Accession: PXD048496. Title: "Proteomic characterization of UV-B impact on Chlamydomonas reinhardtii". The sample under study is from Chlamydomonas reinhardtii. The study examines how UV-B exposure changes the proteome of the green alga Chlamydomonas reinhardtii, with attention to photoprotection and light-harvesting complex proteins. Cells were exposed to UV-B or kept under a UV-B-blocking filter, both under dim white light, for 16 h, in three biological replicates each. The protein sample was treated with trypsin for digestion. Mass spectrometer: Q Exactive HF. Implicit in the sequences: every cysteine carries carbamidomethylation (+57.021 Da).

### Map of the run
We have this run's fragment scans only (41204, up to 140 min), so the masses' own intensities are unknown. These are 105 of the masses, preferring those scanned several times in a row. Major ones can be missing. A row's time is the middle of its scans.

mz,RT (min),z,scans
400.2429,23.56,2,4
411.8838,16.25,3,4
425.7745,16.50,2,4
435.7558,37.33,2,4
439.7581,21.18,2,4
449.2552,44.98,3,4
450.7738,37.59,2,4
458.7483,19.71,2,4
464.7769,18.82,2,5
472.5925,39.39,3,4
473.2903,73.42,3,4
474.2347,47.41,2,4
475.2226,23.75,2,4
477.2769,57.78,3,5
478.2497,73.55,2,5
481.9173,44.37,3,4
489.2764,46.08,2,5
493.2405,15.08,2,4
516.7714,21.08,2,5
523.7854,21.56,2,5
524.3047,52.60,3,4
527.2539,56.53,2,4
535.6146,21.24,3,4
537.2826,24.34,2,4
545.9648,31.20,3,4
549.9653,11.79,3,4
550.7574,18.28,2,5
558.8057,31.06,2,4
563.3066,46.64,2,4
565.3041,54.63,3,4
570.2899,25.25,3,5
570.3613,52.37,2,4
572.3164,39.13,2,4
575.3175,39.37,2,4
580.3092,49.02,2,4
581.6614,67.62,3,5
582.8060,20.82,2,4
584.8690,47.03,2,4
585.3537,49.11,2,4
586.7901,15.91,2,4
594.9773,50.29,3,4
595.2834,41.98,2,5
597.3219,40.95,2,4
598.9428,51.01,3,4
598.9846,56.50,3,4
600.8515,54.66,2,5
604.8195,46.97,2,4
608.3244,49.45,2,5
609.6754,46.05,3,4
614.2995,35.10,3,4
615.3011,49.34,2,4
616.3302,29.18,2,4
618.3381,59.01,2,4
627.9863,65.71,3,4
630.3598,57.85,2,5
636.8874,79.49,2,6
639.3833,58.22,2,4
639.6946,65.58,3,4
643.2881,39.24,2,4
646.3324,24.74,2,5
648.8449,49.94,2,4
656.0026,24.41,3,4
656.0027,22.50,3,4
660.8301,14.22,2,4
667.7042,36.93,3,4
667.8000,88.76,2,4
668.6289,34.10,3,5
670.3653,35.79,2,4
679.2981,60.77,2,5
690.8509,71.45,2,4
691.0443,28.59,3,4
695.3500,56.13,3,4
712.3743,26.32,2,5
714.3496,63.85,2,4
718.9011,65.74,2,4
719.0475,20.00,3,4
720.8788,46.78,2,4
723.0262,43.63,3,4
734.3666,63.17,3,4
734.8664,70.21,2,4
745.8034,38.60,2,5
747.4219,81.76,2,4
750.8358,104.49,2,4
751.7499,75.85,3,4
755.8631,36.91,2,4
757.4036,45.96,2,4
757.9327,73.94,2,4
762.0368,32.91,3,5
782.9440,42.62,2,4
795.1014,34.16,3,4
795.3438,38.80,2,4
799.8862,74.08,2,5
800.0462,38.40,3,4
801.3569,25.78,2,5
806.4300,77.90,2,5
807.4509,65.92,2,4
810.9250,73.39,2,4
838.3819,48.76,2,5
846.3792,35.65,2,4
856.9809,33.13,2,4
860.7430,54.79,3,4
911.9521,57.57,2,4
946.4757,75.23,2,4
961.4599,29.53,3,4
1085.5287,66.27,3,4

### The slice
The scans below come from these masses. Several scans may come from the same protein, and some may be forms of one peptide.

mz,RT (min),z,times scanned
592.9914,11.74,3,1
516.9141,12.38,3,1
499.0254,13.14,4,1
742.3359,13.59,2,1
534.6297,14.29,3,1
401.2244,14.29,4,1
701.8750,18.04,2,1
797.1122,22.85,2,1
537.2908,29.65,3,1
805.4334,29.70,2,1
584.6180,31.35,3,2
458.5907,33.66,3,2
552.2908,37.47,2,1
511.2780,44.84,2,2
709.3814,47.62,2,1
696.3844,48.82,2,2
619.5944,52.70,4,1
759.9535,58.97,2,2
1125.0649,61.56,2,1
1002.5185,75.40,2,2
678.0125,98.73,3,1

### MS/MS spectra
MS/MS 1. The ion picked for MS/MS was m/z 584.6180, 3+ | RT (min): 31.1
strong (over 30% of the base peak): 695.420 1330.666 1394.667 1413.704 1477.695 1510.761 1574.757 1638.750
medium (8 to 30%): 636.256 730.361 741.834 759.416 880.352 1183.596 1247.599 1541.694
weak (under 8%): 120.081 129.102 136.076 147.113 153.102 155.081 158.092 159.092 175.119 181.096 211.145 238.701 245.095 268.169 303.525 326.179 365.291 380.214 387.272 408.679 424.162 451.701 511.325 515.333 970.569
Ranked matches: {"LPM[+15.9949]FGCRDPM[+15.9949]QVLR": "99%"}
Source protein: Ribulose bisphosphate carboxylase small subunit, chloroplastic 1 (RBCS1, P00873) (or a close relative)
Interpreted peaks: 175.119 is y1, 387.272 is y3, 515.333 is y4, 759.416 is y6, 380.214 is y6++, 1247.599 is y10, 1394.667 is y11, 1541.694 is y12, 1638.750 is y13, 211.145 is b2, 158.092 is y1-NH3, 695.420 is y6-CH4SO, 1183.596 is y10-CH4SO, 1330.666 is y11-CH4SO, 1477.695 is y12-CH4SO, 1574.757 is y13-CH4SO, 120.081 is imm(F)

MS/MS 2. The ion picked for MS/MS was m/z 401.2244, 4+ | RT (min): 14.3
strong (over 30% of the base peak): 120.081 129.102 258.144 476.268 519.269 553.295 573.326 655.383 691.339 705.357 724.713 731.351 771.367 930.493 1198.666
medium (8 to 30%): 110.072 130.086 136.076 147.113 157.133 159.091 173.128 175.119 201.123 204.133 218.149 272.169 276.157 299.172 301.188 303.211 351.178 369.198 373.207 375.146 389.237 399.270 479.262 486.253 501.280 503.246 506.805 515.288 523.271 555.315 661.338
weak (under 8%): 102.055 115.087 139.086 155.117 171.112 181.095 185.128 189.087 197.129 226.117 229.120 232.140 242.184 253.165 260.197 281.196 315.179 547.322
Ranked matches: {"AKSSEALKDVPSLEK": "99%"}
Source protein: ATP synthase subunit beta, mitochondrial (ATP2, P38482)
Interpreted peaks: 147.113 is y1, 276.157 is y2, 389.237 is y3, 476.268 is y4, 573.326 is y5, 503.246 is b5, 930.493 is b9, 515.288 is b10++, 129.102 is y1-H2O, 130.086 is y1-NH3, 258.144 is y2-H2O, 555.315 is y5-H2O, 102.055 is imm(E)

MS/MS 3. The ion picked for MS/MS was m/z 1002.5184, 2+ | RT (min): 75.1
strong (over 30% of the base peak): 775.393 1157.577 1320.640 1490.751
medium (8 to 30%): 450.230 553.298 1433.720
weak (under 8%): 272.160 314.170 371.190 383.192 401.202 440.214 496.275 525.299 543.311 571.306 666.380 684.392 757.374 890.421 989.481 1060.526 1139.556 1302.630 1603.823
Ranked matches: {"SIAELGIYPAVDPLDSTSR": "99%"}
Source protein: ATP synthase subunit beta, mitochondrial (ATP2, P38482)
Interpreted peaks: 450.230 is y4, 775.393 is y7, 890.421 is y8, 989.481 is y9, 1060.526 is y10, 1157.577 is y11, 1320.640 is y12, 1433.720 is y13, 1490.751 is y14, 1603.823 is y15, 272.160 is b3, 401.202 is b4, 571.306 is b6, 684.392 is b7, 1302.630 is y12-H2O, 383.192 is b4-H2O, 496.275 is b5-H2O, 553.298 is b6-H2O, 666.380 is b7-H2O, 543.311 is a6, 314.170 is internal IAE, 371.190 is internal AELG

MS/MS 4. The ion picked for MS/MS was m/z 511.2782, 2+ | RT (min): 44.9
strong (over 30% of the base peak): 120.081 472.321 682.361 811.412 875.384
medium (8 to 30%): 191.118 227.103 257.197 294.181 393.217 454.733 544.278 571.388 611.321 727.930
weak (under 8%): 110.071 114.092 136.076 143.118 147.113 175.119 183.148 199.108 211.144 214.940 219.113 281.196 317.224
Ranked matches: {"LPEAAFFAR": "99%"}
Source protein: Coatomer subunit beta' (CHLRE_02g118500v5, A8JGS8)
Interpreted peaks: 175.119 is y1, 393.217 is y3, 611.321 is y5, 682.361 is y6, 811.412 is y7, 454.733 is y8++, 211.144 is b2, 183.148 is a2, 191.118 is internal AF-CO, 199.108 is internal PE-CO, 219.113 is internal AF, 227.103 is internal PE, 120.081 is imm(F)

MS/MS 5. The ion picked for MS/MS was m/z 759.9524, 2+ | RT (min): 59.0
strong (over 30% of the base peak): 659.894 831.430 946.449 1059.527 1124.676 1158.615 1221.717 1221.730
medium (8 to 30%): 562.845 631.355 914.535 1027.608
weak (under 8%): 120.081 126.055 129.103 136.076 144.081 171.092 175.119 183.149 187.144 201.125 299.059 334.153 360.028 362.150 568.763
Ranked matches: {"VTPPPLGTGLQVALR": "90%"}
Source protein: Beta-adaptin appendage C-terminal subdomain domain-containing protein (CHLRE_11g478156v5, A0A2K3D8H2)
Interpreted peaks: 175.119 is y1, 914.535 is y9, 1027.608 is y10, 1124.676 is y11, 562.845 is y11++, 1221.730 is y12, 659.894 is y13++, 201.125 is b2

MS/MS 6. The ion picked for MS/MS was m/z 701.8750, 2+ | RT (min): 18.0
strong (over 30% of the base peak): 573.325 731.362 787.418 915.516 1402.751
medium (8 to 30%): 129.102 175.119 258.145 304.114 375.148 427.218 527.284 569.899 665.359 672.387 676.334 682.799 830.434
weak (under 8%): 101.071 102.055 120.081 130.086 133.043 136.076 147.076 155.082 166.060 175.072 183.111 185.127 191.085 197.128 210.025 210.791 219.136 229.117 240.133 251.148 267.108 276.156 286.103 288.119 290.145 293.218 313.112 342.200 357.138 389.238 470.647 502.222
Against scan 2, the neutral mass is about 199.13 Da lighter. Recurring here: that scan's y2, y3 and y5. Moved by the same mass: that scan's b5 to 304.114 (b3 here), b9 to 731.362 (b7 here).
Ranked matches: {"SSEALKDVPSLEK": "99%"}
Source protein: ATP synthase subunit beta, mitochondrial (ATP2, P38482)
Interpreted peaks: 276.156 is y2, 389.238 is y3, 573.325 is y5, 672.387 is y6, 787.418 is y7, 915.516 is y8, 175.072 is b2, 304.114 is b3, 375.148 is b4, 731.362 is b7, 830.434 is b8, 129.102 is y1-H2O, 130.086 is y1-NH3, 258.145 is y2-H2O, 286.103 is b3-H2O, 357.138 is b4-H2O, 147.076 is a2, 1402.751 is precursor, 185.127 is internal AL, 197.128 is internal VP, 288.119 is internal SEA, 427.218 is internal PSLE, 102.055 is imm(E)

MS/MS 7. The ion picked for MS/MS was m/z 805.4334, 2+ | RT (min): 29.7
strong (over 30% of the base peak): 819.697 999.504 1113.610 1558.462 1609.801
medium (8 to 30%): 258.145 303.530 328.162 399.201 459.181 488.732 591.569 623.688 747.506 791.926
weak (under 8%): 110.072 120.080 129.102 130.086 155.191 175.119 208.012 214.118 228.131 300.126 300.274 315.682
Ranked matches: {"VNNAVLFDKAVYEK": "90%"}
Source protein: 40S ribosomal protein S25 (CHLRE_08g382500v5, A8IZ36)
Interpreted peaks: 999.504 is y8, 214.118 is b2, 328.162 is b3, 399.201 is b4, 129.102 is y1-H2O, 130.086 is y1-NH3, 258.145 is y2-H2O, 120.080 is imm(F)

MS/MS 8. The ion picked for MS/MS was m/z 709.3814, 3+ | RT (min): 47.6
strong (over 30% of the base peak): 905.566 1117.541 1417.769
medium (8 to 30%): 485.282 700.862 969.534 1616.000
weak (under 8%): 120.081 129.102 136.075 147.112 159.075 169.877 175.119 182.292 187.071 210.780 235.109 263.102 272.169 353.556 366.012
Ranked matches: not identified

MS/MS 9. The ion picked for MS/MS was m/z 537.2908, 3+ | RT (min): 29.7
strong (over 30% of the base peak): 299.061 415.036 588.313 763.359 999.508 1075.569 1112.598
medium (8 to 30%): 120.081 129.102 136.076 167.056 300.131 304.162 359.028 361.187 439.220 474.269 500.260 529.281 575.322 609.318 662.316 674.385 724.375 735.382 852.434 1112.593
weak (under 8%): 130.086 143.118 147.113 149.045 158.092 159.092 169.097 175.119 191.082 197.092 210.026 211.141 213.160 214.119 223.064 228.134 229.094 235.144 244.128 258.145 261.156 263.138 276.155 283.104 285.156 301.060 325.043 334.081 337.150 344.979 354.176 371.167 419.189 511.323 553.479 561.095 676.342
Ranked matches: {"VNNAVLFDKAVYEK": "98%"}
Source protein: 40S ribosomal protein S25 (CHLRE_08g382500v5, A8IZ36)
Interpreted peaks: 147.113 is y1, 276.155 is y2, 439.220 is y3, 609.318 is y5, 852.434 is y7, 999.508 is y8, 500.260 is y8++, 1112.598 is y9, 214.119 is b2, 129.102 is y1-H2O, 130.086 is y1-NH3, 258.145 is y2-H2O, 197.092 is b2-NH3, 285.156 is internal NAV, 300.131 is internal NNA, 120.081 is imm(F), 136.076 is imm(Y)

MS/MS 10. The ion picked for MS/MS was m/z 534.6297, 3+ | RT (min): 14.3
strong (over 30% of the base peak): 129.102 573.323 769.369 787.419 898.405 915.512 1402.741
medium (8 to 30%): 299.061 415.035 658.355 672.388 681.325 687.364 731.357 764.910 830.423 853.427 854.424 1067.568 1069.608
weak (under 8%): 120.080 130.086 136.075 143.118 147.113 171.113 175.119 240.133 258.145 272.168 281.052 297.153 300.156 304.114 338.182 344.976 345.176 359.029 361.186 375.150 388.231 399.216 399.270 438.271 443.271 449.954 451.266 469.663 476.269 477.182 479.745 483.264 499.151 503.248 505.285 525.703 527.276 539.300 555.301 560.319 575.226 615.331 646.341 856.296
Same neutral mass as scan 2, in a different charge state and at about the same time. Recurring here: that scan's b5, y1, y4 and y5.
Ranked matches: {"AKSSEALKDVPSLEK": "99%"}
Source protein: ATP synthase subunit beta, mitochondrial (ATP2, P38482)
Interpreted peaks: 147.113 is y1, 476.269 is y4, 573.323 is y5, 672.388 is y6, 787.419 is y7, 915.512 is y8, 658.355 is y12++, 1402.741 is y13, 503.248 is b5, 687.364 is b7, 129.102 is y1-H2O, 130.086 is y1-NH3, 258.145 is y2-H2O, 304.114 is internal SSE, 375.150 is internal SSEA

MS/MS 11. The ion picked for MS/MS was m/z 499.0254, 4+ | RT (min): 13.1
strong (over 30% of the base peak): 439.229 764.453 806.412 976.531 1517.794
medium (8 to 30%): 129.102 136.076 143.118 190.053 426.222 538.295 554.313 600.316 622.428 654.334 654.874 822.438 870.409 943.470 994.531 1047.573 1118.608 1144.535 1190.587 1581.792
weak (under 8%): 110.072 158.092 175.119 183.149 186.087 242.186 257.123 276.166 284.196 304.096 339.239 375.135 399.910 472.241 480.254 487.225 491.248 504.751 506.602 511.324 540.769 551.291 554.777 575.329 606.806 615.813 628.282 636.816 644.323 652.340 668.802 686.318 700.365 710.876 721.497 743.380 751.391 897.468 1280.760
Ranked matches: {"GLIKPIVQHHGQM[+15.9949]VYTR": "99%"}
Source protein: 40S ribosomal protein S25 (CHLRE_08g382500v5, A8IZ36)
Interpreted peaks: 175.119 is y1, 276.166 is y2, 439.229 is y3, 538.295 is y4, 870.409 is y7, 1144.535 is y9, 1581.792 is y13, 284.196 is b3, 622.428 is b6, 721.497 is b7, 654.874 is b12++, 158.092 is y1-NH3, 806.412 is y7-CH4SO, 943.470 is y8-CH4SO, 628.282 is y10-NH3++, 1517.794 is y13-CH4SO, 143.118 is a2, 339.239 is internal IKP, 575.329 is internal PIVQH, 110.072 is imm(H), 136.076 is imm(Y)

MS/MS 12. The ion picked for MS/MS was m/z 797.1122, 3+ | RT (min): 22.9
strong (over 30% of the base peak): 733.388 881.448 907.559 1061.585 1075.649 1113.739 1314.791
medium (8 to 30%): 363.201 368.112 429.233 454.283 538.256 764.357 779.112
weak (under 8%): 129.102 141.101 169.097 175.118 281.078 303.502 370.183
Ranked matches: {"[+42.0106]-AAKPGSAGGAAPPPAAPAPPPVLEKK": "60%", "something unlisted": "40%"}
Source protein: Nudix hydrolase domain-containing protein (CHLRE_16g658075v5, A0A2K3CTD0), if the peptide is right
Interpreted peaks: 907.559 is y8, 454.283 is y8++, 1075.649 is y10, 881.448 is b11, 129.102 is y1-H2O, 141.101 is internal AP-CO, 169.097 is internal AP, 363.201 is internal APPP

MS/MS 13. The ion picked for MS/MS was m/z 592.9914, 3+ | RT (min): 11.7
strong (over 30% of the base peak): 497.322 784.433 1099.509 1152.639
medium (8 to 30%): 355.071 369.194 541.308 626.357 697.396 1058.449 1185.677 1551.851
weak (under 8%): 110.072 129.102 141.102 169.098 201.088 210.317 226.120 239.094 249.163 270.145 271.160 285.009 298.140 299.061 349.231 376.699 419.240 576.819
Ranked matches: none found

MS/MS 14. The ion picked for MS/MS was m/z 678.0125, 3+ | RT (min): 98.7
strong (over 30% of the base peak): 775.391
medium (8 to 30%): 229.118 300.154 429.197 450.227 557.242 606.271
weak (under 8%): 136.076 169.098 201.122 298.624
Ranked matches: {"[+27.9949]-SIAELGIYPAVDPLDSTSR": "40%", "something unlisted": "60%"}
Source protein: ATP synthase subunit beta, mitochondrial (ATP2, P38482), if the peptide is right
Interpreted peaks: 450.227 is y4, 775.391 is y7, 229.118 is b2, 300.154 is b3, 429.197 is b4, 201.122 is a2, 169.098 is internal PA, 136.076 is imm(Y)

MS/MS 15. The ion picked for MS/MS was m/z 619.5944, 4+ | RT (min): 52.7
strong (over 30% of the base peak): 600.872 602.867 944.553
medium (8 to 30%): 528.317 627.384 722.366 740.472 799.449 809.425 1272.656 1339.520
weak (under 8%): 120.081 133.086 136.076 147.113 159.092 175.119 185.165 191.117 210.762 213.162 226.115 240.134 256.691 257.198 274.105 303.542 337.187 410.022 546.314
Ranked matches: {"LVAFDNQKQVQIM[+15.9949]GFLVQRPK": "90%"}
Source protein: Ribulose bisphosphate carboxylase small subunit, chloroplastic 1 (RBCS1, P00873) (or a close relative)
Interpreted peaks: 147.113 is y1, 528.317 is y4, 627.384 is y5, 740.472 is y6, 944.553 is y8, 546.314 is y9++, 213.162 is b2, 185.165 is a2, 120.081 is imm(F)

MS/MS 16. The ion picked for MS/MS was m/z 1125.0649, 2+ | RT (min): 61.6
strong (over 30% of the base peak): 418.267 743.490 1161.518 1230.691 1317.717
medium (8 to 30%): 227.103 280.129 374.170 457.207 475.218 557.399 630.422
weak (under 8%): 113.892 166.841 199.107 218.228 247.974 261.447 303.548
Ranked matches: {"EAPEFTEQSTEQEILVTGIK": "90%"}
Source protein: ATP synthase subunit beta, mitochondrial (ATP2, P38482)
Interpreted peaks: 418.267 is y4, 630.422 is y6, 743.490 is y7, 1230.691 is y11, 1317.717 is y12, 280.129 is b3-H2O, 199.107 is internal PE-CO, 227.103 is internal PE, 374.170 is internal PEF, 475.218 is internal PEFT

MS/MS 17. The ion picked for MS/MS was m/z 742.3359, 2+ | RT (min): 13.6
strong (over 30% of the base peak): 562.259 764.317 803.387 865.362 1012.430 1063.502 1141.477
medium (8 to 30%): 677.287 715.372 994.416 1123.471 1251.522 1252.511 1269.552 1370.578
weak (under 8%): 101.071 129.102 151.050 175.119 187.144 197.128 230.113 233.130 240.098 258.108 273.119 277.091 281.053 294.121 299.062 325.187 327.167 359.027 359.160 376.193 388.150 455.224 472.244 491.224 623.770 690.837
Ranked matches: {"LTQEFTSDADNSR": "99%"}
Source protein: CP-type G domain-containing protein (CHLRE_12g533050v5, A0A2K3D4Y7)
Interpreted peaks: 175.119 is y1, 376.193 is y3, 491.224 is y4, 562.259 is y5, 677.287 is y6, 764.317 is y7, 865.362 is y8, 1012.430 is y9, 1141.477 is y10, 1269.552 is y11, 1370.578 is y12, 472.244 is b4, 994.416 is y9-H2O, 1123.471 is y10-H2O, 1251.522 is y11-H2O, 1252.511 is y11-NH3, 197.128 is b2-H2O, 325.187 is b3-H2O, 187.144 is a2, 230.113 is internal TQ, 240.098 is internal QE-H2O, 258.108 is internal QE, 101.071 is imm(Q)

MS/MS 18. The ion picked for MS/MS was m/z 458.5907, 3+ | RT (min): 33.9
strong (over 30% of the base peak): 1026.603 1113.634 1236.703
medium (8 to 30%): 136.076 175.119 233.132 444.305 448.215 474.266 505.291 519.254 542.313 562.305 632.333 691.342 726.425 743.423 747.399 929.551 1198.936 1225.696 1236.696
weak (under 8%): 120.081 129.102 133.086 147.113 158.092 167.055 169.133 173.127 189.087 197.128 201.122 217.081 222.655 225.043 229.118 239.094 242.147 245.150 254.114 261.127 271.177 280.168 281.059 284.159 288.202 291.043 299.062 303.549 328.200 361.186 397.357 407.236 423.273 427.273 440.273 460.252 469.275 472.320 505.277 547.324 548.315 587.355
Ranked matches: {"M[+15.9949]ISPSVLADRLR": "99%"}
Source protein: 40S ribosomal protein S25 (CHLRE_08g382500v5, A8IZ36)
Interpreted peaks: 175.119 is y1, 288.202 is y2, 444.305 is y3, 222.655 is y3++, 280.168 is y4++, 929.551 is y8, 1026.603 is y9, 1113.634 is y10, 261.127 is b2, 158.092 is y1-NH3, 271.177 is y2-NH3, 427.273 is y3-NH3, 726.425 is y6-NH3, 505.291 is y9-NH3++, 548.315 is y10-H2O++, 197.128 is b2-CH4SO, 284.159 is b3-CH4SO, 233.132 is a2, 173.127 is internal IS-CO, 201.122 is internal IS

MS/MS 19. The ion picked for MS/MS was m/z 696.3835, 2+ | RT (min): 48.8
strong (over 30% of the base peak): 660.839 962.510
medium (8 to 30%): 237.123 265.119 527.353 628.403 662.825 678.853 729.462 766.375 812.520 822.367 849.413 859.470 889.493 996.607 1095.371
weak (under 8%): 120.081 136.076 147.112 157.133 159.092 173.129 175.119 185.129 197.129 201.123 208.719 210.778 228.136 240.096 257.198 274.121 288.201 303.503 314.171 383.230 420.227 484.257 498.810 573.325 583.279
Ranked matches: {"TYMPSAITPALVK": "99%"}
Source protein: Coatomer subunit beta' (CHLRE_02g118500v5, A8JGS8)
Interpreted peaks: 147.112 is y1, 527.353 is y5, 628.403 is y6, 812.520 is y8, 996.607 is y10, 498.810 is y10++, 265.119 is b2, 237.123 is a2, 383.230 is internal AITP, 136.076 is imm(Y)

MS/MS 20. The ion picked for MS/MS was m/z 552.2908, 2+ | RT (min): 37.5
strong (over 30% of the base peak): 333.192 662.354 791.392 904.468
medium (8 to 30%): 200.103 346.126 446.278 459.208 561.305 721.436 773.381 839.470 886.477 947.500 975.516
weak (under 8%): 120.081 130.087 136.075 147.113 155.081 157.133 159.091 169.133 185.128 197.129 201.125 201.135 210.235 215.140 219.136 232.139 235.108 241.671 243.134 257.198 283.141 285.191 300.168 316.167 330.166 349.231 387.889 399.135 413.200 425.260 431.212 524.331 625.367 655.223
Ranked matches: {"GAALETDIWK": "99%"}
Source protein: Uncharacterized protein (CHLRE_06g294750v5, A8JFJ1)
Interpreted peaks: 147.113 is y1, 333.192 is y2, 446.278 is y3, 561.305 is y4, 662.354 is y5, 791.392 is y6, 904.468 is y7, 975.516 is y8, 200.103 is b3, 130.087 is y1-NH3, 316.167 is y2-NH3, 773.381 is y6-H2O, 886.477 is y7-H2O, 157.133 is internal AL-CO, 185.128 is internal AL, 215.140 is internal LE-CO, 243.134 is internal LE, 300.168 is internal IW, 330.166 is internal TDI, 346.126 is internal ETD, 459.208 is internal LETD, 159.091 is imm(W)

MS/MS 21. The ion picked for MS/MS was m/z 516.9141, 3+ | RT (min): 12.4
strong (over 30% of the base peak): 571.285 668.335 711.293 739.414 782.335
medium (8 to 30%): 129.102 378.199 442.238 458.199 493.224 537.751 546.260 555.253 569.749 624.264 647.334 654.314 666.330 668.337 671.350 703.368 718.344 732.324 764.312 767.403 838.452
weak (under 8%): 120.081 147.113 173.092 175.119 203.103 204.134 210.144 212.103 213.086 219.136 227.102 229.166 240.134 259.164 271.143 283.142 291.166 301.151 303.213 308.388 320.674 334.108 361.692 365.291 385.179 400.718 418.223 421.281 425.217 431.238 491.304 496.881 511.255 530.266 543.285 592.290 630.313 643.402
Ranked matches: {"IGRDEPVASMDSSGK": "99%"}
Source protein: Coatomer subunit beta' (CHLRE_02g118500v5, A8JGS8)
Interpreted peaks: 147.113 is y1, 204.134 is y2, 291.166 is y3, 378.199 is y4, 493.224 is y5, 624.264 is y6, 711.293 is y7, 782.335 is y8, 442.238 is b4, 571.285 is b5, 668.335 is b6, 767.403 is b7, 129.102 is y1-H2O, 425.217 is b4-NH3, 543.285 is a5, 739.414 is a7, 227.102 is internal EP, 334.108 is internal SMD, 458.199 is internal GRDE

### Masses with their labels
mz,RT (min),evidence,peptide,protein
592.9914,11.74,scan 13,unassigned,-
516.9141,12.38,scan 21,IGRDEPVASMDSSGK,Coatomer subunit beta' (A8JGS8)
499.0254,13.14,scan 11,GLIKPIVQHHGQM[+15.9949]VYTR,40S ribosomal protein S25 (A8IZ36)
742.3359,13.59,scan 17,LTQEFTSDADNSR,CP-type G domain-containing protein (A0A2K3D4Y7)
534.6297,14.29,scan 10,AKSSEALKDVPSLEK,ATP2
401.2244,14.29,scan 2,AKSSEALKDVPSLEK,ATP2
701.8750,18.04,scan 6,SSEALKDVPSLEK,ATP2
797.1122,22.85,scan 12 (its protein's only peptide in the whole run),[+42.0106]-AAKPGSAGGAAPPPAAPAPPPVLEKK (uncertain),"Nudix hydrolase domain-containing protein (A0A2K3CTD0), if the peptide is right (rests on one peptide)"
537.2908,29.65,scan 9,VNNAVLFDKAVYEK,40S ribosomal protein S25 (A8IZ36)
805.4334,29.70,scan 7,VNNAVLFDKAVYEK,40S ribosomal protein S25 (A8IZ36)
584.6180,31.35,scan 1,LPM[+15.9949]FGCRDPM[+15.9949]QVLR,RBCS1 (or a close relative)
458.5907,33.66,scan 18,M[+15.9949]ISPSVLADRLR,40S ribosomal protein S25 (A8IZ36)
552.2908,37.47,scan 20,GAALETDIWK,Uncharacterized protein (A8JFJ1)
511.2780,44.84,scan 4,LPEAAFFAR,Coatomer subunit beta' (A8JGS8)
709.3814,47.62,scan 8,unassigned,-
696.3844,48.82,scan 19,TYMPSAITPALVK,Coatomer subunit beta' (A8JGS8)
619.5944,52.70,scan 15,LVAFDNQKQVQIM[+15.9949]GFLVQRPK,RBCS1 (or a close relative)
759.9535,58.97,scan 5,VTPPPLGTGLQVALR,Beta-adaptin appendage C-terminal subdomain domain-containing protein (A0A2K3D8H2)
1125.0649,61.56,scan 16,EAPEFTEQSTEQEILVTGIK,ATP2
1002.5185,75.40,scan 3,SIAELGIYPAVDPLDSTSR,ATP2
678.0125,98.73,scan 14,[+27.9949]-SIAELGIYPAVDPLDSTSR (only a guess),"ATP2, if the peptide is right"

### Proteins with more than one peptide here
- Scans 1 and 15: 2 peptides of Ribulose bisphosphate carboxylase small subunit, chloroplastic 1 (RBCS1, P00873). These scans cover residues 123-136 and 152-172 of its 185 residues. Each could also come from a close relative.
- Scans 2, 3, 6, 10 and 16: 4 peptides of ATP synthase subunit beta, mitochondrial (ATP2, P38482). These scans cover residues 146-165, 367-385 and 516-530 of its 574 residues. Scan 14 may belong here too.
- Scans 4, 19 and 21: 3 peptides of Coatomer subunit beta' (CHLRE_02g118500v5, A8JGS8). These scans cover residues 299-313 and 751-772 of its 982 residues.
- Scans 7, 9, 11 and 18: 3 peptides of 40S ribosomal protein S25 (CHLRE_08g382500v5, A8IZ36). These scans cover residues 36-49, 59-70 and 87-103 of its 107 residues.